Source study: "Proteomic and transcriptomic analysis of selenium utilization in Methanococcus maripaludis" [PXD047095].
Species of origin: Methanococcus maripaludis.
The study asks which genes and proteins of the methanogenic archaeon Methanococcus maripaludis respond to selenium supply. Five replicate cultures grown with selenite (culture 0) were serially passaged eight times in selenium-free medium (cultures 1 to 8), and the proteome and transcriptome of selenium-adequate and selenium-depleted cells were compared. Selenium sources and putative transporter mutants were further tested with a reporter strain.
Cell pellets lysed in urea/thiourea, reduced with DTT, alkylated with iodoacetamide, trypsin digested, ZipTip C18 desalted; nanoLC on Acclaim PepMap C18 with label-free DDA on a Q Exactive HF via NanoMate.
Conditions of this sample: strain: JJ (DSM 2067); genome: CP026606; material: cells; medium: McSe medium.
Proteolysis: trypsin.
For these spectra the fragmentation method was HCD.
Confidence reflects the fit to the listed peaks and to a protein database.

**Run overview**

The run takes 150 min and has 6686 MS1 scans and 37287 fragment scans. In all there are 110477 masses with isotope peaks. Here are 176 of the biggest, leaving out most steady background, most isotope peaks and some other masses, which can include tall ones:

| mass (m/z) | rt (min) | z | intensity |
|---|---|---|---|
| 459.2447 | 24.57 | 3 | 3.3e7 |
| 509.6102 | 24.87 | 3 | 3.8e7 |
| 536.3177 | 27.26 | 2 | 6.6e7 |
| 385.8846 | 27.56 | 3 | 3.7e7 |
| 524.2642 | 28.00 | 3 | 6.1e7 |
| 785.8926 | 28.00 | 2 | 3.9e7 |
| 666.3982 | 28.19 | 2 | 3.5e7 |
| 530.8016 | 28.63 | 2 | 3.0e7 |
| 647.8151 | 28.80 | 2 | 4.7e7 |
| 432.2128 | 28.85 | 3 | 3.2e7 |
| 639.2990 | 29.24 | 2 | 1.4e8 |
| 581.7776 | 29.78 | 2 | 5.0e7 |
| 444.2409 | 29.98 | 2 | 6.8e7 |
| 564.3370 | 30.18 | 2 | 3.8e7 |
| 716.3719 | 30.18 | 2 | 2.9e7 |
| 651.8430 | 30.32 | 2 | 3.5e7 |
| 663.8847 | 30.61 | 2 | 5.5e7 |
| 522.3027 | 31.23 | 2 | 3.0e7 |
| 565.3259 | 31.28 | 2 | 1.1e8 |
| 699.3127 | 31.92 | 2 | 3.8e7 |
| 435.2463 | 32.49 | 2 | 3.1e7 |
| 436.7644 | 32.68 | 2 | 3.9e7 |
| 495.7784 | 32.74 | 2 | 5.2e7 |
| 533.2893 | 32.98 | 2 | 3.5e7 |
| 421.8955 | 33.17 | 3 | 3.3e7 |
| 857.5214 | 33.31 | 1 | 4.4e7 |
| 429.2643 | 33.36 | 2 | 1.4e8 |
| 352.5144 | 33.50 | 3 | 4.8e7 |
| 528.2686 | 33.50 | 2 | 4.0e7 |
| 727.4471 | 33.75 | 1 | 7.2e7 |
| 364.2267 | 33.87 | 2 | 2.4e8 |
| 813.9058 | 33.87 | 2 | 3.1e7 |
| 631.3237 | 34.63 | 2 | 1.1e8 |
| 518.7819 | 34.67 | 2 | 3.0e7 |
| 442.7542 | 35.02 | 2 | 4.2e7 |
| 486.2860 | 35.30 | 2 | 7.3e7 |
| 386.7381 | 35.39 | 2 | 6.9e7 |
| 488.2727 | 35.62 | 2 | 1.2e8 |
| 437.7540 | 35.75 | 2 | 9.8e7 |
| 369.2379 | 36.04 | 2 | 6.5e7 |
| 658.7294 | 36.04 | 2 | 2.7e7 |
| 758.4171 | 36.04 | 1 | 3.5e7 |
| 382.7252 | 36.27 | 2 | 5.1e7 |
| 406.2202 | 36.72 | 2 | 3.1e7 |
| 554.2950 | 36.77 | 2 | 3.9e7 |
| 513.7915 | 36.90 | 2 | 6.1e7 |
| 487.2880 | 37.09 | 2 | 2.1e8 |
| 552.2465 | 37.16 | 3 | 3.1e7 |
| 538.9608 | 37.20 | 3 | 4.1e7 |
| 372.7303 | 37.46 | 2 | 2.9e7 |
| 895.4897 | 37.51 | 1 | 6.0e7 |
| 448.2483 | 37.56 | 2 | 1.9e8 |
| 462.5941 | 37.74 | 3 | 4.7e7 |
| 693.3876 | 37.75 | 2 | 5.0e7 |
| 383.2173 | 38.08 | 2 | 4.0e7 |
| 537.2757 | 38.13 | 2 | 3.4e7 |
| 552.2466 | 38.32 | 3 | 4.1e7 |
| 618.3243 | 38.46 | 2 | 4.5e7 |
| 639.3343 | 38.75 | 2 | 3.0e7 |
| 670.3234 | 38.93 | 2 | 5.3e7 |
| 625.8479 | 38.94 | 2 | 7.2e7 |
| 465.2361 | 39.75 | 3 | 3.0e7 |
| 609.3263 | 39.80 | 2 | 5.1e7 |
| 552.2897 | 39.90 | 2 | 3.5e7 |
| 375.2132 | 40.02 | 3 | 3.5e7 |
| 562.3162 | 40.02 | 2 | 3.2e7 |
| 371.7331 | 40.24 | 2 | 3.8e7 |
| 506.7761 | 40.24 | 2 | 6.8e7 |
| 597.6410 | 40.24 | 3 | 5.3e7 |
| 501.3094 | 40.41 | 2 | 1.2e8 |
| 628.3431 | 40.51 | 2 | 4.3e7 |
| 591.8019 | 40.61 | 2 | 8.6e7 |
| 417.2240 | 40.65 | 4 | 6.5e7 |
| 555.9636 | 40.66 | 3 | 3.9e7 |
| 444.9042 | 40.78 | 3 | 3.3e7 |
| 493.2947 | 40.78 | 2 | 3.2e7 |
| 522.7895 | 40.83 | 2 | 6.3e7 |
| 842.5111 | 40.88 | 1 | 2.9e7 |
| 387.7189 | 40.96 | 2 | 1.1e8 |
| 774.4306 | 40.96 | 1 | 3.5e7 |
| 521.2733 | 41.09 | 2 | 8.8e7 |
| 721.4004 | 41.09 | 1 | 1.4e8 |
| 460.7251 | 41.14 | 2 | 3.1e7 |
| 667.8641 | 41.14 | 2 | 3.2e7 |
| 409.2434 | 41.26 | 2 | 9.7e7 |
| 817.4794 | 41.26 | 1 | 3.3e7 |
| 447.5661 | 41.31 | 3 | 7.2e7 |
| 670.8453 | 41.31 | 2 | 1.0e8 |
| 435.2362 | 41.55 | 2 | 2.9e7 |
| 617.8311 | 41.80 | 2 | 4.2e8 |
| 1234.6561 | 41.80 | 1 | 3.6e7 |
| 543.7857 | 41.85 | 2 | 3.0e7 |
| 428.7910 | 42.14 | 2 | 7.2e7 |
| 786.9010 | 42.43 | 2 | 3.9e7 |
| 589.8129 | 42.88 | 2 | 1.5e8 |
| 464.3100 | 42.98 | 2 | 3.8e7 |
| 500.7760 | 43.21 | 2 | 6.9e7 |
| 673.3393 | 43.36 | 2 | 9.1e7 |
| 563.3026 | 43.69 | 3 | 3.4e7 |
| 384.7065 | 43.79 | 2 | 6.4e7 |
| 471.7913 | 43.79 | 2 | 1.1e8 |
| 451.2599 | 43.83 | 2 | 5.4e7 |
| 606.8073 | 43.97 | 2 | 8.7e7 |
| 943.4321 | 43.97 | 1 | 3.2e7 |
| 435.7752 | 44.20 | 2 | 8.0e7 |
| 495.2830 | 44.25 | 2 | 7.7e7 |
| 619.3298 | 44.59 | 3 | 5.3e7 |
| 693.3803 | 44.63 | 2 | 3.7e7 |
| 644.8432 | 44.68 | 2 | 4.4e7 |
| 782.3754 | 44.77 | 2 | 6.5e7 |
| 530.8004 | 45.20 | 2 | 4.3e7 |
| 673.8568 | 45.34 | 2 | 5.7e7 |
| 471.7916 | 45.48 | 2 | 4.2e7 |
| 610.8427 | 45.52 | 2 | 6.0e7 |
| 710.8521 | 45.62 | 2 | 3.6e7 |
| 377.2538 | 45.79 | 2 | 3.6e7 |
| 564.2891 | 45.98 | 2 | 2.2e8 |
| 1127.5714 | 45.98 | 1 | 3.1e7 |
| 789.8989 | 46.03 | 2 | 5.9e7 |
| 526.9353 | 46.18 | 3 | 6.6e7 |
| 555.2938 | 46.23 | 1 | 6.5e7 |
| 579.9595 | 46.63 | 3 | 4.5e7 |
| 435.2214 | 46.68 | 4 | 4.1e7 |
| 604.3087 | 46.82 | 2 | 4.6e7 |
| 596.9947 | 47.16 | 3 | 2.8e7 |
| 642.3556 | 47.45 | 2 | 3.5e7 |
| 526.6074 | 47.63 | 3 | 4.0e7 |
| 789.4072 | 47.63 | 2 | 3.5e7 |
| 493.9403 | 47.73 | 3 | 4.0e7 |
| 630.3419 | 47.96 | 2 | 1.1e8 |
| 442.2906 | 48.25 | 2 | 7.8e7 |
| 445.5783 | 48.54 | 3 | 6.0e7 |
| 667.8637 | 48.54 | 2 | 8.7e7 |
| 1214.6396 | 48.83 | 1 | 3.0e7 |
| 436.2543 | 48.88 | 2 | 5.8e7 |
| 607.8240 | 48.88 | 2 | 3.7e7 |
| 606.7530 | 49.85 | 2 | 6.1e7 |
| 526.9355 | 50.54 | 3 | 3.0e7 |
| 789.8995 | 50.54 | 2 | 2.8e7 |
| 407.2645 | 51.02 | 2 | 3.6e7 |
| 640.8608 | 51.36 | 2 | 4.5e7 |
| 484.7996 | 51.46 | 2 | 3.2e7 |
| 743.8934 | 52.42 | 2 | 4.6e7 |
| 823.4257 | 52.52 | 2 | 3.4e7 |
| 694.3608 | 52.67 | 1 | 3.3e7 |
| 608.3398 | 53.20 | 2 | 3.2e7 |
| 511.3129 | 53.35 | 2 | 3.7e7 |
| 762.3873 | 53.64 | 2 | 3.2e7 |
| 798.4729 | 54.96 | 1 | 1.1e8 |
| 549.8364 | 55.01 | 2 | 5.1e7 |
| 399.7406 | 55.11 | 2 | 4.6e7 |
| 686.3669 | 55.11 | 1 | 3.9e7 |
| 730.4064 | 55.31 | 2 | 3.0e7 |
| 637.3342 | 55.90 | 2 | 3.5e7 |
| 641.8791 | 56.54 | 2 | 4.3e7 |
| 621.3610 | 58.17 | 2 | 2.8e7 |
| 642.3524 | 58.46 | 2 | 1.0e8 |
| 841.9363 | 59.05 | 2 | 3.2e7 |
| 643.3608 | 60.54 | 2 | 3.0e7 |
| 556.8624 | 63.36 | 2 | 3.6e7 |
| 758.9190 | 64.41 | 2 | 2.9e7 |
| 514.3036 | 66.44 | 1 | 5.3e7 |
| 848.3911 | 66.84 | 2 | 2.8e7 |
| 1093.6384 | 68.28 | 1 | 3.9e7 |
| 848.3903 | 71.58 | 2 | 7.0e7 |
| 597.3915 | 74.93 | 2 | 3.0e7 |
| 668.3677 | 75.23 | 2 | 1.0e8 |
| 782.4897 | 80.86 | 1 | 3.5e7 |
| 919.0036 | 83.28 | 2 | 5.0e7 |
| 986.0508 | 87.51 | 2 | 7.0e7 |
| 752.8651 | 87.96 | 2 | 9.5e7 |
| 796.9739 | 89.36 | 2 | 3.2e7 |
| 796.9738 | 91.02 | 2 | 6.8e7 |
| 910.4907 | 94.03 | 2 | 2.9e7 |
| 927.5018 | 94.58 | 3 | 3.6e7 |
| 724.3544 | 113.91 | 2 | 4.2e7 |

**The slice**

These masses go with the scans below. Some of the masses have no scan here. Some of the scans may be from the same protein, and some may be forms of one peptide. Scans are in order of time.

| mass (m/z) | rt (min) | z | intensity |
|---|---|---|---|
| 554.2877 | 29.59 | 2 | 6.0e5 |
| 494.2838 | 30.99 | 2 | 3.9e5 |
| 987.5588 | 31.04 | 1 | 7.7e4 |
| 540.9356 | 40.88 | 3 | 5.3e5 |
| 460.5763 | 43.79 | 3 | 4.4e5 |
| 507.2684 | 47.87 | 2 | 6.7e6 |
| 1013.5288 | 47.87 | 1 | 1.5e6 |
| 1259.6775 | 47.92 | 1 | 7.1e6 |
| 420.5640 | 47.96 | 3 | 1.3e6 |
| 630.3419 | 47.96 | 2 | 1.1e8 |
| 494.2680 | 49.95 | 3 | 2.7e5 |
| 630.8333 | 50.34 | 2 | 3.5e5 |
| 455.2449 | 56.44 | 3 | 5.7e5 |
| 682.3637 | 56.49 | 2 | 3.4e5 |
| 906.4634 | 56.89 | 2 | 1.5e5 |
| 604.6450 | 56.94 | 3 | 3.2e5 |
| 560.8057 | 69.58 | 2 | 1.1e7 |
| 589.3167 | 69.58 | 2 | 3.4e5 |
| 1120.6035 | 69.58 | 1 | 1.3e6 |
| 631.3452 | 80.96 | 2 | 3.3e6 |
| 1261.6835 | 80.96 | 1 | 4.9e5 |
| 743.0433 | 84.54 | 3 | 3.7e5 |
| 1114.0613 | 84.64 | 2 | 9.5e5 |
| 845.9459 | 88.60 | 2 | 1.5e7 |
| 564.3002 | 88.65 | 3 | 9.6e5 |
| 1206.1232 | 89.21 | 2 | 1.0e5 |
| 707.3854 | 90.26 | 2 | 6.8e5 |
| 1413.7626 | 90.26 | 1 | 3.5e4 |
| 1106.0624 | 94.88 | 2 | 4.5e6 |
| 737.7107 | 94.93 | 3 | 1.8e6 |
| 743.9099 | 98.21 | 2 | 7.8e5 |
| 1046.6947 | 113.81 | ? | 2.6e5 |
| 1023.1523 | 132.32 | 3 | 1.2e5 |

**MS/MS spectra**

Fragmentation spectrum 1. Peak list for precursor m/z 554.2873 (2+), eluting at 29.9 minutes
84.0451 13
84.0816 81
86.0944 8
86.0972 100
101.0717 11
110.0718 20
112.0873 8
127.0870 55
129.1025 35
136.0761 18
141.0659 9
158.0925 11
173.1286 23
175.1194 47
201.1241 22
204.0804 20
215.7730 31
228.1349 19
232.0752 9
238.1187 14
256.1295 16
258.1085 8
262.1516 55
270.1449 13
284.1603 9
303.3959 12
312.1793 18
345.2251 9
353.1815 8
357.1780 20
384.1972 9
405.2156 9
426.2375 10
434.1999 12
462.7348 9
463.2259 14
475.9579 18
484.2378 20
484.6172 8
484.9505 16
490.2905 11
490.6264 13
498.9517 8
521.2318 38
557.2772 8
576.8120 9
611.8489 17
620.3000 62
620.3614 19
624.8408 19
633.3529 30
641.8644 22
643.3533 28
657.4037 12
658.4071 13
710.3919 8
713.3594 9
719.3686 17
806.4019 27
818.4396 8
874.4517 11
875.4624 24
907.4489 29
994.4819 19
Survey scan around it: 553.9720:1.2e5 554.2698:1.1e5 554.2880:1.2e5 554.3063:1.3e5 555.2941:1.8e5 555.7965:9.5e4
Annotated peaks: 175.1194 y1, 262.1516 y2, 434.1999 y4, 521.2318 y5, 620.3000 y6, 719.3686 y7, 806.4019 y8, 907.4489 y9, 994.4819 y10, 201.1241 b2, 158.0925 y1-NH3, 284.1603 b3-H2O, 173.1286 a2, 86.0972 immonium L/I, 112.0873 immonium R-NH3
Possible identities: {"ISTSVVSGN[+0.9840]SR": 0.99}

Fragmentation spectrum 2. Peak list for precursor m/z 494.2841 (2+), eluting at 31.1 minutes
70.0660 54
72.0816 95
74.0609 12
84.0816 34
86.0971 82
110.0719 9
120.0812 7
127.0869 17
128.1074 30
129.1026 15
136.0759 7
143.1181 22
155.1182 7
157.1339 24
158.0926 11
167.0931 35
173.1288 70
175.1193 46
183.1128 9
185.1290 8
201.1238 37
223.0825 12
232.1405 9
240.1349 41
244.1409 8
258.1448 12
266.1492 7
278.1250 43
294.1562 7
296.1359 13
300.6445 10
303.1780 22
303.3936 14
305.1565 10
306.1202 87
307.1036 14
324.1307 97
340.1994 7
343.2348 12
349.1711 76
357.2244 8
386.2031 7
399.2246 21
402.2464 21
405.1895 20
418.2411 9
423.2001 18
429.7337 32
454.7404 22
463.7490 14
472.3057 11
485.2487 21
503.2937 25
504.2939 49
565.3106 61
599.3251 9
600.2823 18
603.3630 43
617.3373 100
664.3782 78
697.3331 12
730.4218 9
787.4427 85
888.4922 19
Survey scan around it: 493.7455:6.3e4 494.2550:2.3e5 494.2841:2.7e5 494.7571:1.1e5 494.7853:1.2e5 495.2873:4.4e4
Annotated peaks: 175.1193 y1, 232.1405 y2, 303.1780 y3, 402.2464 y4, 503.2937 y5, 617.3373 y6, 730.4218 y7, 787.4427 y8, 888.4922 y9, 201.1238 b2, 258.1448 b3, 158.0926 y1-NH3, 599.3251 y6-H2O, 183.1128 b2-H2O, 240.1349 b3-H2O, 173.1288 a2, 386.2031 TGIN internal, 72.0816 immonium V, 74.0609 immonium T, 86.0971 immonium L/I
Possible identities: {"VTGINTVAGR": 0.99}

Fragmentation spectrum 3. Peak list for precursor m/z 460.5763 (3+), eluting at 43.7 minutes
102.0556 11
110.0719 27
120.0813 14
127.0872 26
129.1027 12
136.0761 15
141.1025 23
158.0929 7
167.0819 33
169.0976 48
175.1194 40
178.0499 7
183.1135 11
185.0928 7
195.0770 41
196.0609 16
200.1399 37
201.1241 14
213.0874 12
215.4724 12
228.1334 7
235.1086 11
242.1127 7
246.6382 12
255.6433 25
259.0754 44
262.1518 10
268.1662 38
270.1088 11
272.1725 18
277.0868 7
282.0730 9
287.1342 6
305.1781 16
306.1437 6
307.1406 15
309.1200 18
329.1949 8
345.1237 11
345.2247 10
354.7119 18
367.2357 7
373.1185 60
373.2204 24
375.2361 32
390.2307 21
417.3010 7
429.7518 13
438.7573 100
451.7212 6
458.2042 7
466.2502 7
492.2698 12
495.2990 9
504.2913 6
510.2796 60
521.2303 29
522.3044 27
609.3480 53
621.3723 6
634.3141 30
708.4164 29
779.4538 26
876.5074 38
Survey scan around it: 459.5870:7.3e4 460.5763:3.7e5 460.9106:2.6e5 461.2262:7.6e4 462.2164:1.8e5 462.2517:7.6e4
Annotated peaks: 175.1194 y1, 272.1725 y2, 373.2204 y3, 510.2796 y4, 255.6433 y4^2, 609.3480 y5, 305.1781 y5^2, 708.4164 y6, 354.7119 y6^2, 779.4538 y7, 390.2307 y7^2, 876.5074 y8, 438.7573 y8^2, 495.2990 y9^2, 277.0868 b2, 158.0929 y1-NH3, 492.2698 y4-H2O, 246.6382 y4-H2O^2, 429.7518 y8-H2O^2, 213.0874 b2-CH4SO, 259.0754 b2-H2O, 373.1185 b3-H2O, 102.0556 a1, 141.1025 PA-CO internal, 169.0976 PA internal, 200.1399 NL-CO internal, 228.1334 NL internal, 268.1662 PAV internal, 367.2357 PAVV internal, 504.2913 PAVVH internal, 110.0719 immonium H
Possible identities: {"EM[+15.9949]NLPAVVHTPR": 0.99}

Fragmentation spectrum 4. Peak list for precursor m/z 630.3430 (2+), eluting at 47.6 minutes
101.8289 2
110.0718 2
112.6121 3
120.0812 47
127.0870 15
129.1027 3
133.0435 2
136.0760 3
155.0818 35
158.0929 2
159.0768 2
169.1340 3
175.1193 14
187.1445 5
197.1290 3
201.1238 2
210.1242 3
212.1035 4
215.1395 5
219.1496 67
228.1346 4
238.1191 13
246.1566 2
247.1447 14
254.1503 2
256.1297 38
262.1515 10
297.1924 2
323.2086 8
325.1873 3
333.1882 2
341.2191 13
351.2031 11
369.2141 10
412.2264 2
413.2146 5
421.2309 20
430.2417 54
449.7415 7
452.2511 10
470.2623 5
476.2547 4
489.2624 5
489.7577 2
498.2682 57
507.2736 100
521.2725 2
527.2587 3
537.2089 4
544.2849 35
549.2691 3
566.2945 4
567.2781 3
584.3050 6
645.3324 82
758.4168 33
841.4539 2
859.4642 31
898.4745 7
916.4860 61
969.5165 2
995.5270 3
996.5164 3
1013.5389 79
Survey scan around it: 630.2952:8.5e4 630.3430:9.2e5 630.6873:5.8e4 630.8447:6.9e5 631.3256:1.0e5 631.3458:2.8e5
Annotated peaks: 175.1193 y1, 246.1566 y2, 333.1882 y3, 430.2417 y4, 544.2849 y5, 645.3324 y6, 758.4168 y7, 859.4642 y8, 916.4860 y9, 1013.5389 y10, 507.2736 y10^2, 247.1447 b2, 158.0929 y1-NH3, 412.2264 y4-H2O, 413.2146 y4-NH3, 527.2587 y5-NH3, 841.4539 y8-H2O, 421.2309 y8-H2O^2, 898.4745 y9-H2O, 449.7415 y9-H2O^2, 995.5270 y10-H2O, 498.2682 y10-H2O^2, 996.5164 b10-H2O, 219.1496 a2, 127.0870 PG-CO internal, 155.0818 PG internal, 159.0768 GT internal, 169.1340 VP-CO internal, 187.1445 TL-CO internal, 197.1290 VP internal, 212.1035 NP internal, 215.1395 TL internal, 238.1191 PGT-H2O internal, 254.1503 VPG internal, 256.1297 PGT internal, 369.2141 PGTL internal, 470.2623 PGTLT internal, 584.3050 PGTLTN internal, 120.0812 immonium F
Possible identities: {"FVPGTLTNPSAR": 0.99}

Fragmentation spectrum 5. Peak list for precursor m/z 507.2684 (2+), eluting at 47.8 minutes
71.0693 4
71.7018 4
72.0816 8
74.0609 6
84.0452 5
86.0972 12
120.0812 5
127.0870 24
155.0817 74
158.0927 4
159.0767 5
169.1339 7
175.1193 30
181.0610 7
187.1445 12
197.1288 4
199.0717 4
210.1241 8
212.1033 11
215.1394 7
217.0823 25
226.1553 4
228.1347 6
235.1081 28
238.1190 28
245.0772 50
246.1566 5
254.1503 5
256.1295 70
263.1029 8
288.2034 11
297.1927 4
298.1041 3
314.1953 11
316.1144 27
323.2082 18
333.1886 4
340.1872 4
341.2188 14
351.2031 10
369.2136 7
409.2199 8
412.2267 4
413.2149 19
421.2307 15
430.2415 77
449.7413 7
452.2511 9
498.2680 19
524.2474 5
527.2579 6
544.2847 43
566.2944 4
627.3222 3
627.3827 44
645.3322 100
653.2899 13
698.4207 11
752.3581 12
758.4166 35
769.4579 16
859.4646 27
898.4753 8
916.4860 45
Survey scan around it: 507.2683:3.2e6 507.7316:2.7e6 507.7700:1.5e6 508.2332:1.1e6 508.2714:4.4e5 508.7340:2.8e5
Compared with scan 4, this peptide measures about 246.15 Da lighter. Recurring here: scan 4's y2, y3, y4, y5, y6, y7, y8 and y9.
Annotated peaks: 175.1193 y1, 246.1566 y2, 333.1886 y3, 430.2415 y4, 544.2847 y5, 645.3322 y6, 758.4166 y7, 859.4646 y8, 916.4860 y9, 155.0817 b2, 256.1295 b3, 369.2136 b4, 158.0927 y1-NH3, 412.2267 y4-H2O, 413.2149 y4-NH3, 527.2579 y5-NH3, 627.3222 y6-H2O, 421.2307 y8-H2O^2, 898.4753 y9-H2O, 449.7413 y9-H2O^2, 238.1190 b3-H2O, 351.2031 b4-H2O, 452.2511 b5-H2O, 566.2944 b6-H2O, 127.0870 a2, 228.1347 a3, 341.2188 a4, 498.2680 parent-H2O^2, 159.0767 GT internal, 187.1445 TL-CO internal, 197.1288 TL-H2O internal, 212.1033 NP internal, 215.1394 TL internal, 74.0609 immonium T, 86.0972 immonium L/I
Possible identities: {"PGTLTNPSAR": 0.90}

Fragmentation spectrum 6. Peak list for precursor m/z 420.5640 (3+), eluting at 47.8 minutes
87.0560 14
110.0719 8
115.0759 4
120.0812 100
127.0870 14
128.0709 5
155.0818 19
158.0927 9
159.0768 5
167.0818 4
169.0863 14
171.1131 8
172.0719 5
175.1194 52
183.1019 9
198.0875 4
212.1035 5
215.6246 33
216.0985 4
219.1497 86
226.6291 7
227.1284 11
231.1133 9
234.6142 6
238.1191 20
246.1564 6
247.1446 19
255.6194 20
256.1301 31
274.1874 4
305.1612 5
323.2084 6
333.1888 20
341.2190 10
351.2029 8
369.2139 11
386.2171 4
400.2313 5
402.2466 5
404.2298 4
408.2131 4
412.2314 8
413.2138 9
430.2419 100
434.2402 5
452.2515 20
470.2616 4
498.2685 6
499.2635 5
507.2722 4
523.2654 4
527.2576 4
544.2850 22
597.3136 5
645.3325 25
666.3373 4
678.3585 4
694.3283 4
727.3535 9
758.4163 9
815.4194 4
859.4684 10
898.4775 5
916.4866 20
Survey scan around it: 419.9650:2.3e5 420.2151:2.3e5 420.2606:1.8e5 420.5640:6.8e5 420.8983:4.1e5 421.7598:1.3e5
Same neutral mass as scan 4, in a different charge state and at about the same time. Shared peaks include that scan's y3, y4, y5, y6, y7, y8, y9 and y10^2.
Annotated peaks: 175.1194 y1, 246.1564 y2, 333.1888 y3, 430.2419 y4, 215.6246 y4^2, 544.2850 y5, 645.3325 y6, 758.4163 y7, 859.4684 y8, 916.4866 y9, 507.2722 y10^2, 247.1446 b2, 158.0927 y1-NH3, 412.2314 y4-H2O, 413.2138 y4-NH3, 527.2576 y5-NH3, 898.4775 y9-H2O, 498.2685 y10-H2O^2, 219.1497 a2, 127.0870 PG-CO internal, 155.0818 PG internal, 159.0768 GT internal, 198.0875 TN-H2O internal, 212.1035 NP internal, 216.0985 TN internal, 238.1191 PGT-H2O internal, 256.1301 PGT internal, 369.2139 PGTL internal, 470.2616 PGTLT internal, 87.0560 immonium N, 120.0812 immonium F
Possible identities: {"FVPGTLTNPSAR": 0.99}

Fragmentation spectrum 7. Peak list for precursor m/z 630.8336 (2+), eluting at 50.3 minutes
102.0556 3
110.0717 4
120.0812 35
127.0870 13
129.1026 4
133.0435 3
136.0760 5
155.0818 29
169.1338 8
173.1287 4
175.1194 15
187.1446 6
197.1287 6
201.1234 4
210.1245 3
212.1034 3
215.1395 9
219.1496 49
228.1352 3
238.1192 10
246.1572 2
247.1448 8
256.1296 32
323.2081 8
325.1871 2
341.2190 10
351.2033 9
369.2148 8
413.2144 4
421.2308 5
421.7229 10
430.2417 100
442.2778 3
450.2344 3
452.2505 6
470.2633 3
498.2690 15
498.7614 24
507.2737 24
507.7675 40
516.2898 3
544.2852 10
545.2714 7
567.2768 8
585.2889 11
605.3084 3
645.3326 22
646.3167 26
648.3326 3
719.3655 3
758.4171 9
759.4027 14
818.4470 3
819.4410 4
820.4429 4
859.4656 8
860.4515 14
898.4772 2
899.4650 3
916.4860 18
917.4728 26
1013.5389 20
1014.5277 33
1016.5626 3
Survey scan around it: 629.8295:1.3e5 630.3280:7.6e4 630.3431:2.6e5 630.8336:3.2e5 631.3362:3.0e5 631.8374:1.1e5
Against scan 4, the neutral mass is about 0.98 Da heavier. Shared peaks include scan 4's b2, y1, y2 and y4. Moved by the same mass: that scan's y5 to 545.2714, y6 to 646.3167, y7 to 759.4027, y8 to 860.4515, y9 to 917.4728.
Annotated peaks: 175.1194 y1, 246.1572 y2, 430.2417 y4, 545.2714 y5, 646.3167 y6, 759.4027 y7, 860.4515 y8, 917.4728 y9, 1014.5277 y10, 507.7675 y10^2, 247.1448 b2, 413.2144 y4-NH3, 421.7229 y8-H2O^2, 899.4650 y9-H2O, 450.2344 y9-H2O^2, 498.7614 y10-H2O^2, 219.1496 a2, 127.0870 PG-CO internal, 155.0818 PG internal, 169.1338 VP-CO internal, 187.1446 TL-CO internal, 197.1287 VP internal, 215.1395 TL internal, 238.1192 PGT-H2O internal, 256.1296 PGT internal, 369.2148 PGTL internal, 470.2633 PGTLT internal, 585.2889 PGTLTN[+0.9840] internal, 120.0812 immonium F
Possible identities: {"FVPGTLTN[+0.9840]PSAR": 0.95}

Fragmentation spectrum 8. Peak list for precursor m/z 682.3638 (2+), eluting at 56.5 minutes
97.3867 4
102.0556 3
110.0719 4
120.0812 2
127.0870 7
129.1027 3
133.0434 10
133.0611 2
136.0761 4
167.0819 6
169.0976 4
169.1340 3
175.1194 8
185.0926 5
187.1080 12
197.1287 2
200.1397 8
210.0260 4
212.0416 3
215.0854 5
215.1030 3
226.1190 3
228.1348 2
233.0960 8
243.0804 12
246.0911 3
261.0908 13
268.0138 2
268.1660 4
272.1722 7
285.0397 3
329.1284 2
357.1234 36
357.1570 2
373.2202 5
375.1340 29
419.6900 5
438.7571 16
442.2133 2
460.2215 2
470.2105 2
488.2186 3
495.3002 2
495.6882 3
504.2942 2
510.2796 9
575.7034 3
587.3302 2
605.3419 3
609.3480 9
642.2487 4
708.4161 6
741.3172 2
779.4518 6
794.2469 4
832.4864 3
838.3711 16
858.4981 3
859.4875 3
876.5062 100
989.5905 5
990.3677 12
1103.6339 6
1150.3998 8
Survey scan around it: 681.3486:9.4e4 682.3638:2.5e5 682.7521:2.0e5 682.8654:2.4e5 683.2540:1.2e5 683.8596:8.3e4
Relative to scan 3, this peptide measures about 15.99 Da lighter. Recurring here: that scan's y3, y4, y5, y6, y7, y8, y8^2 and y9^2. Moved by the same mass: scan 3's b2 to 261.0908.
Annotated peaks: 175.1194 y1, 272.1722 y2, 373.2202 y3, 510.2796 y4, 609.3480 y5, 708.4161 y6, 779.4518 y7, 876.5062 y8, 438.7571 y8^2, 989.5905 y9, 495.3002 y9^2, 1103.6339 y10, 261.0908 b2, 375.1340 b3, 488.2186 b4, 858.4981 y8-H2O, 859.4875 y8-NH3, 243.0804 b2-H2O, 357.1234 b3-H2O, 470.2105 b4-H2O, 102.0556 a1, 233.0960 a2, 460.2215 a4, 169.0976 PA internal, 200.1397 NL-CO internal, 228.1348 NL internal, 246.0911 MN internal, 268.1660 PAV internal, 504.2942 PAVVH internal, 605.3419 PAVVHT internal, 110.0719 immonium H
Possible identities: {"EMNLPAVVHTPR": 0.99}

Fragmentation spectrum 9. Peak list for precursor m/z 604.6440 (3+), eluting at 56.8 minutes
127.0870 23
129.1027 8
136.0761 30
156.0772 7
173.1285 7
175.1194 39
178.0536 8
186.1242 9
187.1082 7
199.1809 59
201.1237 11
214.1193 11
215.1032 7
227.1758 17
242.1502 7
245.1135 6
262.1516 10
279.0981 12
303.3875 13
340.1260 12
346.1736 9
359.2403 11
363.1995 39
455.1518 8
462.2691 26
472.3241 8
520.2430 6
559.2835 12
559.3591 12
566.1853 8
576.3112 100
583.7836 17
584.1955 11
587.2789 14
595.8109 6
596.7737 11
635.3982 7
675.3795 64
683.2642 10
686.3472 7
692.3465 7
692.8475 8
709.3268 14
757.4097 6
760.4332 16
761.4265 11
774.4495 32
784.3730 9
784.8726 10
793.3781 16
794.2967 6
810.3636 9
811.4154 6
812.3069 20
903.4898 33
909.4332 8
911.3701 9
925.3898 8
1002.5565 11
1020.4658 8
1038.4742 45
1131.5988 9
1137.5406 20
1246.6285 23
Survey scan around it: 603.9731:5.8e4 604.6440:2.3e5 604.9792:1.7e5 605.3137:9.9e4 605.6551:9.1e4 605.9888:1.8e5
Annotated peaks: 175.1194 y1, 262.1516 y2, 363.1995 y3, 462.2691 y4, 576.3112 y5, 675.3795 y6, 774.4495 y7, 903.4898 y8, 1002.5565 y9, 1131.5988 y10, 1246.6285 y11, 692.3465 y12^2, 793.3781 y14^2, 227.1758 b2, 810.3636 b7, 909.4332 b8, 1038.4742 b9, 1137.5406 b10, 346.1736 y3-NH3, 559.2835 y5-NH3, 784.3730 y14-H2O^2, 1020.4658 b9-H2O, 199.1809 a2, 173.1285 LS-CO internal, 186.1242 VN-CO internal, 201.1237 LS internal, 214.1193 VN internal, 340.1260 SN[+0.9840]H internal, 455.1518 SN[+0.9840]HD internal, 692.8475 y12^2+i, 784.8726 y14-H2O^2+i
Possible identities: {"LLSN[+0.9840]HDEVEVVNVTSR": 0.95}

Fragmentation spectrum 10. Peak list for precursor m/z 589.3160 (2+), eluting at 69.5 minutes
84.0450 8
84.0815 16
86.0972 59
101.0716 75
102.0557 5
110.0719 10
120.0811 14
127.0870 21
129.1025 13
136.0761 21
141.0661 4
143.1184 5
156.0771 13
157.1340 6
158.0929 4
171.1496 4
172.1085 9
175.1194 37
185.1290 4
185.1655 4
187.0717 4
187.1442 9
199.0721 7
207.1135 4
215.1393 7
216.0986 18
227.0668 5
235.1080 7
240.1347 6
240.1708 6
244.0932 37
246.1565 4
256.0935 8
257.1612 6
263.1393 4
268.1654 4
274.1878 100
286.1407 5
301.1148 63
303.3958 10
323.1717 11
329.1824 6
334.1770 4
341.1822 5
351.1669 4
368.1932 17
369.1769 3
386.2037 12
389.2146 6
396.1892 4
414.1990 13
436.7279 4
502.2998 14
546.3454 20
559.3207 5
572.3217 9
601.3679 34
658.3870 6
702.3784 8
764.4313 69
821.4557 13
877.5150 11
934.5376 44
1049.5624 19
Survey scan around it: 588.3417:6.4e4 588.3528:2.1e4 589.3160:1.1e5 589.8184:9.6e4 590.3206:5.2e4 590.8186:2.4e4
Annotated peaks: 175.1194 y1, 274.1878 y2, 389.2146 y3, 502.2998 y4, 601.3679 y5, 764.4313 y6, 877.5150 y7, 934.5376 y8, 1049.5624 y9, 244.0932 b2, 301.1148 b3, 414.1990 b4, 158.0929 y1-NH3, 257.1612 y2-NH3, 396.1892 b4-H2O, 101.0716 a1, 216.0986 a2, 386.2037 a4, 263.1393 YV internal, 286.1407 DGL internal, 334.1770 GLY internal, 86.0972 immonium L/I, 136.0761 immonium Y
Possible identities: {"[+57.0215]-ADGLYVLDVR": 0.80, "another sequence or form": 0.20}

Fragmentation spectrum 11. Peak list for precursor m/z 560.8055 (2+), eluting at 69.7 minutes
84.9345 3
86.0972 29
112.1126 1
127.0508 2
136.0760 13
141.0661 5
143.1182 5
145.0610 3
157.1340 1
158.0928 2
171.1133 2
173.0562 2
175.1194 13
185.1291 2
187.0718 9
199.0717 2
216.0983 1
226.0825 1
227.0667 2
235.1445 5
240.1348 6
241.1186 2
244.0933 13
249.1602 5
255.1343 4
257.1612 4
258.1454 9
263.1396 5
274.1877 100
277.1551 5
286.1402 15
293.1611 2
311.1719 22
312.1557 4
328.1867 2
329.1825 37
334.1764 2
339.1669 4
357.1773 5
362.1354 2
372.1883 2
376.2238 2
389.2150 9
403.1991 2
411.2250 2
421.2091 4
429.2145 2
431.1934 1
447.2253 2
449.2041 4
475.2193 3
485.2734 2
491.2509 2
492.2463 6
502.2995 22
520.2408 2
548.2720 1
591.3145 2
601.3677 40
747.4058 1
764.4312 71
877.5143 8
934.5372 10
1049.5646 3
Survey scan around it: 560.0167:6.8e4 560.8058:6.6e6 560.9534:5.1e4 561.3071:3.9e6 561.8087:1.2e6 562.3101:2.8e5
Annotated peaks: 175.1194 y1, 274.1877 y2, 389.2150 y3, 502.2995 y4, 601.3677 y5, 764.4312 y6, 877.5143 y7, 934.5372 y8, 1049.5646 y9, 187.0718 b2, 244.0933 b3, 357.1773 b4, 520.2408 b5, 158.0928 y1-NH3, 257.1612 y2-NH3, 372.1883 y3-NH3, 485.2734 y4-NH3, 747.4058 y6-NH3, 226.0825 b3-H2O, 339.1669 b4-H2O, 216.0983 a3, 329.1825 a4, 492.2463 a5, 143.1182 GL-CO internal, 145.0610 DG-CO internal, 171.1133 GL internal, 173.0562 DG internal, 235.1445 YV-CO internal, 249.1602 LY-CO internal, 263.1396 YV internal, 277.1551 LY internal, 286.1402 DGL internal, 328.1867 VLD internal, 334.1764 GLY internal, 376.2238 LYV internal, 449.2041 DGLY internal, 491.2509 YVLD internal, 86.0972 immonium L/I, 136.0760 immonium Y
Possible identities: {"ADGLYVLDVR": 0.99}

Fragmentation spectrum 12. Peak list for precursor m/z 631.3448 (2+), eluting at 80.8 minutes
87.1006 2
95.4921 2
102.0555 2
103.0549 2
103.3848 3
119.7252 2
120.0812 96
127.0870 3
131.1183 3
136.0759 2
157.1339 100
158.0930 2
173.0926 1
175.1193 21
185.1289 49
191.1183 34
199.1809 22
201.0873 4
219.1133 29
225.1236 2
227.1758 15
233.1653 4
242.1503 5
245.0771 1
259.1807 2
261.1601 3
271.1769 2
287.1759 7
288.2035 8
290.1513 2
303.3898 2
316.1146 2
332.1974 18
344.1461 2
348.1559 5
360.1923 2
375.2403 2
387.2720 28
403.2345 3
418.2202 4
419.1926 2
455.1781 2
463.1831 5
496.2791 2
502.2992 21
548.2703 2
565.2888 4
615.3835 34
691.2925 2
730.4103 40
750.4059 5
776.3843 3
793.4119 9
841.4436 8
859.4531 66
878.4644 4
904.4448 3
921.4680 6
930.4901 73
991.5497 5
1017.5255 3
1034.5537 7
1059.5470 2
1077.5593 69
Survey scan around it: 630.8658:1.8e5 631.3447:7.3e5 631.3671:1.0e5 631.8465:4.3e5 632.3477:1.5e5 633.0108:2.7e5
Annotated peaks: 175.1193 y1, 288.2035 y2, 387.2720 y3, 502.2992 y4, 615.3835 y5, 730.4103 y6, 859.4531 y7, 930.4901 y8, 1077.5593 y9, 185.1289 b2, 332.1974 b3, 403.2345 b4, 158.0930 y1-NH3, 271.1769 y2-NH3, 841.4436 y7-H2O, 1059.5470 y9-H2O, 157.1339 a2, 375.2403 a4, 173.0926 AE-CO internal, 191.1183 FA-CO internal, 201.0873 AE internal, 219.1133 FA internal, 233.1653 IF-CO internal, 245.0771 ED internal, 261.1601 IF internal, 316.1146 AED internal, 344.1461 DID internal, 348.1559 FAE internal, 463.1831 FAED internal, 102.0555 immonium E, 120.0812 immonium F
Possible identities: {"AIFAEDIDVLR": 0.99}

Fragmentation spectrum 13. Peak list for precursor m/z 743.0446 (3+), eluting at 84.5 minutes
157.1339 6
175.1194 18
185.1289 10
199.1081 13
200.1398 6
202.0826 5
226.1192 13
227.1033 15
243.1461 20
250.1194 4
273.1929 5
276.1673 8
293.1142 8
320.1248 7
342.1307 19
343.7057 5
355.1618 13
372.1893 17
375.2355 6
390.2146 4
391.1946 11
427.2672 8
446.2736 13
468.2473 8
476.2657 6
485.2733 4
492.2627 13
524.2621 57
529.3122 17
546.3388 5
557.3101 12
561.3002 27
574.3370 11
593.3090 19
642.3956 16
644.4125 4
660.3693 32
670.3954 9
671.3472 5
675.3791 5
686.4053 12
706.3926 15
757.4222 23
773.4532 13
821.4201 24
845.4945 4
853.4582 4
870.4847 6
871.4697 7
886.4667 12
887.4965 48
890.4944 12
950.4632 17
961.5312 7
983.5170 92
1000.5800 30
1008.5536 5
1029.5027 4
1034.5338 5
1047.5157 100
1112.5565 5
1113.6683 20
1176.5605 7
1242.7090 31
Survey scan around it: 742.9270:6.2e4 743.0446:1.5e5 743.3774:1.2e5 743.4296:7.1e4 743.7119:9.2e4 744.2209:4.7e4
Annotated peaks: 175.1194 y1, 276.1673 y2, 375.2355 y3, 446.2736 y4, 593.3090 y5, 706.3926 y6, 821.4201 y7, 950.4632 y8, 1047.5157 y9, 524.2621 y9^2, 1176.5605 y10, 185.1289 b2, 427.2672 b4, 574.3370 b5, 529.3122 y5-CH4SO, 642.3956 y6-CH4SO, 886.4667 y8-CH4SO, 983.5170 y9-CH4SO, 1029.5027 y9-H2O, 492.2627 y9-CH4SO^2, 1112.5565 y10-CH4SO, 557.3101 b5-NH3, 670.3954 b6-NH3, 757.4222 b7-NH3, 870.4847 b8-H2O, 871.4697 b8-NH3, 1034.5338 b9-NH3, 157.1339 a2, 546.3388 a5, 342.1307 PED internal, 390.2146 AK[+43.0058]F internal
Possible identities: {"LAAK[+43.0058]FLSNYEPEDIM[+15.9949]AVTR": 0.90}

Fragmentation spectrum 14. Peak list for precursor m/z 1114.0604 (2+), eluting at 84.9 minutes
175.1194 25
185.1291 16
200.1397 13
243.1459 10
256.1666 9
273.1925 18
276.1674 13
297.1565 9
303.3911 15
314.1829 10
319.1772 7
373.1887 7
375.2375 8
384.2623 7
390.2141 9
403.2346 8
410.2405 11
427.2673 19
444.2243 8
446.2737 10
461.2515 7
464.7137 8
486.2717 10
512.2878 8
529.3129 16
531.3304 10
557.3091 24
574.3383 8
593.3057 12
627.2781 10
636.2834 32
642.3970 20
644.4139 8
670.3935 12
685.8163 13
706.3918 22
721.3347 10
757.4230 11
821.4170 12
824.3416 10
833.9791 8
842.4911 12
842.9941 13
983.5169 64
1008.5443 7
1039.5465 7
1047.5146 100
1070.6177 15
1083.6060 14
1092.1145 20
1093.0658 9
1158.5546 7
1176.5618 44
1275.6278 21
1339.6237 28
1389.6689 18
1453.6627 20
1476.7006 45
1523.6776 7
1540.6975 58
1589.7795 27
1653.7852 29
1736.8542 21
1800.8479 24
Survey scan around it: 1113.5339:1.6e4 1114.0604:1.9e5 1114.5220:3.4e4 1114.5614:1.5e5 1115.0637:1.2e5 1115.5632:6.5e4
Same neutral mass as scan 13, at another charge and at about the same time. Recurring here: that scan's y2, y3, y4, y5, y6, y7, y9 and y10.
Annotated peaks: 175.1194 y1, 276.1674 y2, 375.2375 y3, 446.2737 y4, 593.3057 y5, 706.3918 y6, 821.4170 y7, 1047.5146 y9, 1176.5618 y10, 1339.6237 y11, 1453.6627 y12, 1540.6975 y13, 1653.7852 y14, 1800.8479 y15, 185.1291 b2, 256.1666 b3, 427.2673 b4, 574.3383 b5, 529.3129 y5-CH4SO, 642.3970 y6-CH4SO, 983.5169 y9-CH4SO, 1158.5546 y10-H2O, 1275.6278 y11-CH4SO, 1476.7006 y13-CH4SO, 1523.6776 y13-NH3, 1589.7795 y14-CH4SO, 1736.8542 y15-CH4SO, 410.2405 b4-NH3, 557.3091 b5-NH3, 670.3935 b6-NH3, 757.4230 b7-NH3, 1389.6689 b12-NH3, 243.1459 AK[+43.0058] internal, 314.1829 AAK[+43.0058] internal, 319.1772 K[+43.0058]F internal, 390.2141 AK[+43.0058]F internal, 461.2515 AAK[+43.0058]F internal
Possible identities: {"LAAK[+43.0058]FLSNYEPEDIM[+15.9949]AVTR": 0.90}

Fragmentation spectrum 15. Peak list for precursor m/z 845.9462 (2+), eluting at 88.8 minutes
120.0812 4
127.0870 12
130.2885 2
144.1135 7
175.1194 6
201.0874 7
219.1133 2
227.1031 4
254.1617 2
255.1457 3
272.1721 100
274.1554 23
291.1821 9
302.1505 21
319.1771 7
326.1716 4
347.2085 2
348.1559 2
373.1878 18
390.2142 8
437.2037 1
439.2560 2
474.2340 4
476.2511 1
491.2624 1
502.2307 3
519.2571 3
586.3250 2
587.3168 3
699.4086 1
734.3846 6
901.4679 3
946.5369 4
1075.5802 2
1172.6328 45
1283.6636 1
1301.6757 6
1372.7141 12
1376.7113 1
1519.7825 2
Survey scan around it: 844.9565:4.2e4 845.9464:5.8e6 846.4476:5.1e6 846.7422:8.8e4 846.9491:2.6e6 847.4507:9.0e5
Annotated peaks: 175.1194 y1, 272.1721 y2, 474.2340 y4, 587.3168 y5, 734.3846 y6, 946.5369 y8, 1075.5802 y9, 1172.6328 y10, 1301.6757 y11, 1372.7141 y12, 1519.7825 y13, 319.1771 b2, 390.2142 b3, 519.2571 b4, 254.1617 y2-H2O, 255.1457 y2-NH3, 1283.6636 y11-H2O, 302.1505 b2-NH3, 373.1878 b3-NH3, 502.2307 b4-NH3, 144.1135 a1, 291.1821 a2, 491.2624 a4, 201.0874 AE internal, 219.1133 FA internal, 227.1031 EP internal, 326.1716 PEV internal, 348.1559 FAE internal, 439.2560 PEVL internal, 586.3250 PEVLF internal, 699.4086 PEVLFL internal, 120.0812 immonium F
Possible identities: {"K[+43.0058]FAEPEVLFLSDPR": 0.90}

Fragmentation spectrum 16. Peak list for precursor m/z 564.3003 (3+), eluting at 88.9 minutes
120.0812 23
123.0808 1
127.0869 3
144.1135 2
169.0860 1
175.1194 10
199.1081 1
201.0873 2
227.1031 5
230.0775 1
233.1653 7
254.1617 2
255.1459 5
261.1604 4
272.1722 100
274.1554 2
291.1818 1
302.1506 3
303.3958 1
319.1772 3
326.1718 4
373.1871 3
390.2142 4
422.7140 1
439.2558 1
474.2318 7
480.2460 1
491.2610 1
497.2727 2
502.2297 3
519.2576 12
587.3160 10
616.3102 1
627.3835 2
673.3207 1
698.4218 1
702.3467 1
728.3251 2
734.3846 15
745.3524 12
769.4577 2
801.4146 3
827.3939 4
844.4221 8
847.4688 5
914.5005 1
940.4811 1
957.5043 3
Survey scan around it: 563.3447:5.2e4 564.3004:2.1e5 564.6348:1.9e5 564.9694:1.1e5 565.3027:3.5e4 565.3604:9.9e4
Same neutral mass as scan 15, at another charge and at about the same time. A modification may sit on another residue here, which would move the fragments between the two sites. Shared peaks include scan 15's b2, b3, b4, y1, y2, y4, y5 and y6.
Annotated peaks: 175.1194 y1, 272.1722 y2, 474.2318 y4, 587.3160 y5, 734.3846 y6, 847.4688 y7, 319.1772 b2, 390.2142 b3, 519.2576 b4, 616.3102 b5, 745.3524 b6, 844.4221 b7, 422.7140 b7^2, 957.5043 b8, 254.1617 y2-H2O, 255.1459 y2-NH3, 302.1506 b2-NH3, 373.1871 b3-NH3, 502.2297 b4-NH3, 728.3251 b6-NH3, 827.3939 b7-NH3, 940.4811 b8-NH3, 144.1135 a1, 291.1818 a2, 491.2610 a4, 199.1081 EP-CO internal, 201.0873 AE internal, 227.1031 EP internal, 233.1653 LF-CO internal, 261.1604 LF internal, 326.1718 PEV internal, 439.2558 PEVL internal, 120.0812 immonium F
Possible identities: {"[+43.0058]-KFAEPEVLFLSDPR": 0.70, "K[+43.0058]FAEPEVLFLSDPR": 0.20}

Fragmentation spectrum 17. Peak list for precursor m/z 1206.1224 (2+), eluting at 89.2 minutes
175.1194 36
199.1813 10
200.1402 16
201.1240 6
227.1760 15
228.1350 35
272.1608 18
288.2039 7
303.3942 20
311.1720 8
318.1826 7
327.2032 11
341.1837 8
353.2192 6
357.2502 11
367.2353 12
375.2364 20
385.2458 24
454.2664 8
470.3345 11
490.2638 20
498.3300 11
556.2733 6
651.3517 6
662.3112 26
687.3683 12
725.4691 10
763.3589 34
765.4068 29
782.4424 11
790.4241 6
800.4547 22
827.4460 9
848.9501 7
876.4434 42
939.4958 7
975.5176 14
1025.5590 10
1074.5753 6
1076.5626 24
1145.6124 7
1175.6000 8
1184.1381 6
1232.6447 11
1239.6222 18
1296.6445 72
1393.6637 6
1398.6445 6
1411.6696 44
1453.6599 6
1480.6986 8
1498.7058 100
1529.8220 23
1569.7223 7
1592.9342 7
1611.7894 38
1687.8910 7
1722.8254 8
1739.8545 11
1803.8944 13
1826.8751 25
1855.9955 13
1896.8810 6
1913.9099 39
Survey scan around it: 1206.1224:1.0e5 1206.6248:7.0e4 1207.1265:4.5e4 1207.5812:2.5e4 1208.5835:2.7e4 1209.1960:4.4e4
Annotated peaks: 175.1194 y1, 288.2039 y2, 375.2364 y3, 490.2638 y4, 662.3112 y6, 763.3589 y7, 876.4434 y8, 975.5176 y9, 1076.5626 y10, 1239.6222 y11, 1296.6445 y12, 1411.6696 y13, 1498.7058 y14, 1611.7894 y15, 1739.8545 y16, 1826.8751 y17, 1913.9099 y18, 227.1760 b2, 385.2458 b4, 498.3300 b5, 800.4547 b8, 1393.6637 y13-H2O, 1480.6986 y14-H2O, 1722.8254 y16-NH3, 1896.8810 y18-NH3, 367.2353 b4-H2O, 782.4424 b8-H2O, 199.1813 a2, 357.2502 a4, 470.3345 a5, 201.1240 IS internal, 272.1608 LTG internal
Possible identities: {"ILTGISSQISDGYTVLTGDDSIR": 0.99}

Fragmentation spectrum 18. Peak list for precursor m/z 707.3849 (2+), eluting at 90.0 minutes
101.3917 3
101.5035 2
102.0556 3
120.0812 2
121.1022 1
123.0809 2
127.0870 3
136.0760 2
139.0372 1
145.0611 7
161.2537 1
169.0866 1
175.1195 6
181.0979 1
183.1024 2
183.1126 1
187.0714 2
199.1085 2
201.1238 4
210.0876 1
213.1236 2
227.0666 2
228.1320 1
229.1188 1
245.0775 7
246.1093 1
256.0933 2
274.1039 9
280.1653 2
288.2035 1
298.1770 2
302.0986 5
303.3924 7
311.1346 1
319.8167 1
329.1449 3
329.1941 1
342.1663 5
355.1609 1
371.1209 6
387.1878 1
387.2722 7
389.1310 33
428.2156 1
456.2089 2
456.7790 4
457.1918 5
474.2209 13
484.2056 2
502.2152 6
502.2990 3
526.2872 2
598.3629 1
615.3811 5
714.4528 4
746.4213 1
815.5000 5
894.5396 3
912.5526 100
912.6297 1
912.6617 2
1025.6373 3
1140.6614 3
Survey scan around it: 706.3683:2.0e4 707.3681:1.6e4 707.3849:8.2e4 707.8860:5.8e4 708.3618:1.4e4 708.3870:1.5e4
Annotated peaks: 175.1195 y1, 288.2035 y2, 387.2722 y3, 502.2990 y4, 615.3811 y5, 714.4528 y6, 815.5000 y7, 912.5526 y8, 456.7790 y8^2, 1025.6373 y9, 1140.6614 y10, 145.0611 b2, 274.1039 b3, 389.1310 b4, 502.2152 b5, 598.3629 y5-NH3, 894.5396 y8-H2O, 256.0933 b3-H2O, 371.1209 b4-H2O, 484.2056 b5-H2O, 246.1093 a3, 474.2209 a5, 181.0979 PT-H2O internal, 183.1126 TV-H2O internal, 187.0714 GE internal, 199.1085 PT internal, 201.1238 TV internal, 227.0666 ED-H2O internal, 229.1188 DI internal, 245.0775 ED internal, 280.1653 PTV-H2O internal, 298.1770 PTV internal, 302.0986 GED internal, 526.2872 PTVLD internal, 102.0556 immonium E
Possible identities: {"SGEDIPTVLDVLR": 0.99}

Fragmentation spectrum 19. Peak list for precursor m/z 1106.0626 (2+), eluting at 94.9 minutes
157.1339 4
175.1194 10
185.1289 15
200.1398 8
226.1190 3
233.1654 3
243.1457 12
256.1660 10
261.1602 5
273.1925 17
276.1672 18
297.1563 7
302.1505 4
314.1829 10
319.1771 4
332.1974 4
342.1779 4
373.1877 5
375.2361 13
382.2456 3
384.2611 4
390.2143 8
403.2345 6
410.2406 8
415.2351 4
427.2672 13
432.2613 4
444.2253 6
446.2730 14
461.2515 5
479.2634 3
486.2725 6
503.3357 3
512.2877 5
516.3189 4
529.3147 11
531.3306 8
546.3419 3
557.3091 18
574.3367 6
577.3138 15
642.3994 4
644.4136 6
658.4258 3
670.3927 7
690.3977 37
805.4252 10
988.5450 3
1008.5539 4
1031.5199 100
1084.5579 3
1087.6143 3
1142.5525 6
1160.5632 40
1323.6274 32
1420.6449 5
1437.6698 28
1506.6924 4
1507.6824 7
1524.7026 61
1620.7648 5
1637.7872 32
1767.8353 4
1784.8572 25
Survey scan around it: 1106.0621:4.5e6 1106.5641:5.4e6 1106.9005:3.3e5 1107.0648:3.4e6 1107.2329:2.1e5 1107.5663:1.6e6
Compared with scan 14, this peptide measures about 16.00 Da lighter. Shared peaks include scan 14's b2, b3, b4, b5, y1, y2, y3 and y4. Moved by the same mass: scan 14's y5 to 577.3138, y6 to 690.3977, y7 to 805.4252, y9 to 1031.5199, y10 to 1160.5632.
Annotated peaks: 175.1194 y1, 276.1672 y2, 375.2361 y3, 446.2730 y4, 577.3138 y5, 690.3977 y6, 805.4252 y7, 1031.5199 y9, 1160.5632 y10, 1323.6274 y11, 1437.6698 y12, 1524.7026 y13, 1637.7872 y14, 1784.8572 y15, 185.1289 b2, 256.1660 b3, 427.2672 b4, 574.3367 b5, 1142.5525 y10-H2O, 1420.6449 y12-NH3, 1506.6924 y13-H2O, 1507.6824 y13-NH3, 1620.7648 y14-NH3, 1767.8353 y15-NH3, 410.2406 b4-NH3, 557.3091 b5-NH3, 670.3927 b6-NH3, 157.1339 a2, 546.3419 a5, 233.1654 FL-CO internal, 243.1457 AK[+43.0058] internal, 261.1602 FL internal, 314.1829 AAK[+43.0058] internal, 319.1771 K[+43.0058]F internal, 390.2143 AK[+43.0058]F internal, 415.2351 IMAV internal, 432.2613 K[+43.0058]FL internal, 461.2515 AAK[+43.0058]F internal
Possible identities: {"LAAK[+43.0058]FLSNYEPEDIMAVTR": 0.90}

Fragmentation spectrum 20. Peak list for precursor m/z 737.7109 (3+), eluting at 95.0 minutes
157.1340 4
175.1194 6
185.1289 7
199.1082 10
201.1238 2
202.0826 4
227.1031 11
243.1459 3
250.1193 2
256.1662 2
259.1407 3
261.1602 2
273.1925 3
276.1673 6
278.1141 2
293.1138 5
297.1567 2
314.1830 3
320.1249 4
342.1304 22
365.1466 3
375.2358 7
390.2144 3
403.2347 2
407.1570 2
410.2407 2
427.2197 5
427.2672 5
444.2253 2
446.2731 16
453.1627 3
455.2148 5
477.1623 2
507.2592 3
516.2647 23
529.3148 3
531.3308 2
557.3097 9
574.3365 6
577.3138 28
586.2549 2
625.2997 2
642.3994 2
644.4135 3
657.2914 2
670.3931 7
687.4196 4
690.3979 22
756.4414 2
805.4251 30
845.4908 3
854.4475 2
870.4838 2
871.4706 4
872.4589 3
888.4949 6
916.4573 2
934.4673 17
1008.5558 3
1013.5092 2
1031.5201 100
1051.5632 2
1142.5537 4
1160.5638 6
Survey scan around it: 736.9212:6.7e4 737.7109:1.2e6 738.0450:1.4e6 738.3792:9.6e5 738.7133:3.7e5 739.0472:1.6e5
The same neutral mass as scan 19, in a different charge state and at about the same time. Recurring here: scan 19's y2, y3, y4, y5, y6, y7, y9 and y10.
Annotated peaks: 175.1194 y1, 276.1673 y2, 375.2358 y3, 446.2731 y4, 577.3138 y5, 690.3979 y6, 805.4251 y7, 934.4673 y8, 1031.5201 y9, 516.2647 y9^2, 1160.5638 y10, 185.1289 b2, 256.1662 b3, 427.2672 b4, 574.3365 b5, 687.4196 b6, 888.4949 b8, 1051.5632 b9, 259.1407 y2-NH3, 916.4573 y8-H2O, 1013.5092 y9-H2O, 507.2592 y9-H2O^2, 1142.5537 y10-H2O, 410.2407 b4-NH3, 557.3097 b5-NH3, 670.3931 b6-NH3, 756.4414 b7-H2O, 870.4838 b8-H2O, 871.4706 b8-NH3, 157.1340 a2, 199.1082 EP-CO internal, 201.1238 LS internal, 202.0826 SN internal, 227.1031 EP internal, 243.1459 AK[+43.0058] internal, 250.1193 NY-CO internal, 261.1602 FL internal, 278.1141 NY internal, 293.1138 YE internal, 314.1830 AAK[+43.0058] internal, 342.1304 PED internal, 365.1466 SNY internal, 390.2144 AK[+43.0058]F internal, 407.1570 NYE internal, 455.2148 PEDI internal, 586.2549 PEDIM internal, 657.2914 PEDIMA internal
Possible identities: {"LAAK[+43.0058]FLSNYEPEDIMAVTR": 0.90}

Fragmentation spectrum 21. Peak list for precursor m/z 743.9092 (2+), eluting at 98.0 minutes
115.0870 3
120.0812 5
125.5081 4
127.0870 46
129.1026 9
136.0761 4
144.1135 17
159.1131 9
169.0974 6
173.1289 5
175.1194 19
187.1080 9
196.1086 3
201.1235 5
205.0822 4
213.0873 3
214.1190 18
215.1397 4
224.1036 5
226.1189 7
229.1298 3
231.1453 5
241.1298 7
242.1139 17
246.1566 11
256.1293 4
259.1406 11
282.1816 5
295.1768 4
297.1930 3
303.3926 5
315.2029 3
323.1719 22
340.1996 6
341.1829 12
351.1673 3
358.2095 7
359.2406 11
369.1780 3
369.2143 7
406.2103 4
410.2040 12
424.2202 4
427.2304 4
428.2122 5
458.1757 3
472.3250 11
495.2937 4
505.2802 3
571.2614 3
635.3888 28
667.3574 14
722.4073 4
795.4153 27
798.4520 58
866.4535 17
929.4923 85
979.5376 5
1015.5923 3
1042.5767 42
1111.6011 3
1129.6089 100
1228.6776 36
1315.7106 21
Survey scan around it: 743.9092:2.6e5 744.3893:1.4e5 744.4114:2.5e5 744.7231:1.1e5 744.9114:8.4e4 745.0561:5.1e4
Annotated peaks: 175.1194 y1, 246.1566 y2, 359.2406 y3, 472.3250 y4, 635.3888 y5, 798.4520 y6, 929.4923 y7, 1042.5767 y8, 1129.6089 y9, 1228.6776 y10, 1315.7106 y11, 259.1406 b2, 358.2095 b3, 229.1298 y2-NH3, 1111.6011 y9-H2O, 241.1298 b2-H2O, 242.1139 b2-NH3, 340.1996 b3-H2O, 341.1829 b3-NH3, 427.2304 b4-H2O, 428.2122 b4-NH3, 144.1135 a1, 231.1453 a2, 159.1131 SV-CO internal, 169.0974 SV-H2O internal, 173.1289 SL-CO internal, 187.1080 SV internal, 201.1235 SL internal, 458.1757 MYY internal, 571.2614 LMYY internal, 136.0761 immonium Y
Possible identities: {"K[+43.0058]SVSLMYYLIAR": 0.85, "another sequence or form": 0.15}

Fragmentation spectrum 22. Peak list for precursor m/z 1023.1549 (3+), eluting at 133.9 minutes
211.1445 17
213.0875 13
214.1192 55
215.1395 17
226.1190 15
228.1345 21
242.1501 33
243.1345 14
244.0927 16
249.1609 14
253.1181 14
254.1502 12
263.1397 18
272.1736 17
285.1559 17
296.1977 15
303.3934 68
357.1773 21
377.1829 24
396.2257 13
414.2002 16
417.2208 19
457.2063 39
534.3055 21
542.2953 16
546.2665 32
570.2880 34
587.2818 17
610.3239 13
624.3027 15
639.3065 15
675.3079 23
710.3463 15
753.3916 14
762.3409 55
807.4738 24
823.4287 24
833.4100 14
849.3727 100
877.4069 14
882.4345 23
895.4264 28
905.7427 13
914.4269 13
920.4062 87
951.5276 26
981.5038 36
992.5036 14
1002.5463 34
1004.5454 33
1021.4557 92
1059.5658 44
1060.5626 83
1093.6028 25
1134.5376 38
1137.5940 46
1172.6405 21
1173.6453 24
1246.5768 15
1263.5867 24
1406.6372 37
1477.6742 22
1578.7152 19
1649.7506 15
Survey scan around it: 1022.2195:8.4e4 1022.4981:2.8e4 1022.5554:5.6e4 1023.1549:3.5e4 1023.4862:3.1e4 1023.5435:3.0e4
Annotated peaks: 417.2208 y3, 546.2665 y4, 675.3079 y5, 762.3409 y6, 849.3727 y7, 920.4062 y8, 1021.4557 y9, 1134.5376 y10, 1263.5867 y11, 1406.6372 y12, 1477.6742 y13, 1578.7152 y14, 1649.7506 y15, 214.1192 b2, 457.2063 b4, 570.2880 b5, 624.3027 b6-NH3, 710.3463 b7-H2O, 823.4287 b8-H2O, 542.2953 a5, 215.1395 LT internal, 228.1345 VQ internal, 243.1345 EL internal, 244.0927 QD internal, 357.1773 QDI internal
Possible identities: {"NVQDIASISE[+14.0157]EFAATAE[+14.0157]ELTASSEEQNR": 0.40, "NVQDIASISEE[+14.0157]FAATAE[+14.0157]ELTASSEEQNR": 0.40, "another sequence or form": 0.20}

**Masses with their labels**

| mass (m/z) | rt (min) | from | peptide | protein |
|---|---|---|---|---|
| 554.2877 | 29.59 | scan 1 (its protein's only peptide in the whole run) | ISTSVVSGN[+0.9840]SR | Methyl-accepting chemotaxis protein (A0A2L1C9Z5) (rests on one peptide) |
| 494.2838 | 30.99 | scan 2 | VTGINTVAGR | rps2 |
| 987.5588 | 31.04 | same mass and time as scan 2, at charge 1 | VTGINTVAGR | rps2 |
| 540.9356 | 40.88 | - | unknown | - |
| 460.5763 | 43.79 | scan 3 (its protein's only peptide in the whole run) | EM[+15.9949]NLPAVVHTPR | Putative DNAse (A0A2L1C9I1) (rests on one peptide) |
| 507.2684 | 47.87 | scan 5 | PGTLTNPSAR | rps2 |
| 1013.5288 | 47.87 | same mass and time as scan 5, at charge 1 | PGTLTNPSAR | rps2 |
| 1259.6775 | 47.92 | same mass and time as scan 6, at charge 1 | FVPGTLTNPSAR | rps2 |
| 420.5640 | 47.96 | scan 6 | FVPGTLTNPSAR | rps2 |
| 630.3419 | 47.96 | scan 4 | FVPGTLTNPSAR | rps2 |
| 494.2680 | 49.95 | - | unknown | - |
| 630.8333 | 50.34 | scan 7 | FVPGTLTN[+0.9840]PSAR | rps2 |
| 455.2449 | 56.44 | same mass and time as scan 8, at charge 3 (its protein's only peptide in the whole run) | EMNLPAVVHTPR | Putative DNAse (A0A2L1C9I1) (rests on one peptide) |
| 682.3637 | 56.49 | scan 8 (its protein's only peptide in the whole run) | EMNLPAVVHTPR | Putative DNAse (A0A2L1C9I1) (rests on one peptide) |
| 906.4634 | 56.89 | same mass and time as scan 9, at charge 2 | LLSN[+0.9840]HDEVEVVNVTSR | argC |
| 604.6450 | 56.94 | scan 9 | LLSN[+0.9840]HDEVEVVNVTSR | argC |
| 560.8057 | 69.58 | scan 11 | ADGLYVLDVR | rps2 |
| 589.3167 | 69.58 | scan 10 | [+57.0215]-ADGLYVLDVR (uncertain) | rps2, if the peptide is right |
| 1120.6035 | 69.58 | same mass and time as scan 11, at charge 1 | ADGLYVLDVR | rps2 |
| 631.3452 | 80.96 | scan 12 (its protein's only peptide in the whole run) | AIFAEDIDVLR | Multimeric flavodoxin WrbA (A0A7J9RXI6) (rests on one peptide) |
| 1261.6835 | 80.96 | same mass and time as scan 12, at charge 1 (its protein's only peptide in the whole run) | AIFAEDIDVLR | Multimeric flavodoxin WrbA (A0A7J9RXI6) (rests on one peptide) |
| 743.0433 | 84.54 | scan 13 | LAAK[+43.0058]FLSNYEPEDIM[+15.9949]AVTR | rps2 |
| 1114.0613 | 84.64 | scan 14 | LAAK[+43.0058]FLSNYEPEDIM[+15.9949]AVTR | rps2 |
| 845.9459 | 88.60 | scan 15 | K[+43.0058]FAEPEVLFLSDPR | rps2 |
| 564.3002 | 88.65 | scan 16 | [+43.0058]-KFAEPEVLFLSDPR (site uncertain) | rps2 |
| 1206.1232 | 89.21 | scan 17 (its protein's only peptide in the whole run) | ILTGISSQISDGYTVLTGDDSIR | aroA (rests on one peptide) |
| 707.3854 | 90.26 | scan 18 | SGEDIPTVLDVLR | Nitrogenase iron protein (A0A2L1CAE7) |
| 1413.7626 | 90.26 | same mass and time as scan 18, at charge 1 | SGEDIPTVLDVLR | Nitrogenase iron protein (A0A2L1CAE7) |
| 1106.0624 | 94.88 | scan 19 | LAAK[+43.0058]FLSNYEPEDIMAVTR | rps2 |
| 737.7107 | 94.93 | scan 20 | LAAK[+43.0058]FLSNYEPEDIMAVTR | rps2 |
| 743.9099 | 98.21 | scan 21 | K[+43.0058]SVSLMYYLIAR | rps2 |
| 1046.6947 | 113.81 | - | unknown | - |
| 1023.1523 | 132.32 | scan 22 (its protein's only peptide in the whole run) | NVQDIASISE[+14.0157]EFAATAE[+14.0157]ELTASSEEQNR (only a guess) | Methyl-accepting chemotaxis protein (A0A2L1C9Z5), if the peptide is right (rests on one peptide) |

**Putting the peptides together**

- Scans 2, 4, 5, 6, 7, 11, 13, 14, 15, 16, 19, 20 and 21: 7 peptides of Small ribosomal subunit protein uS2 (rps2, Q6LZG2). These scans cover residues 38-47, 55-73, 87-122 and 163-174 of its 220 residues. Scan 10 may belong here too.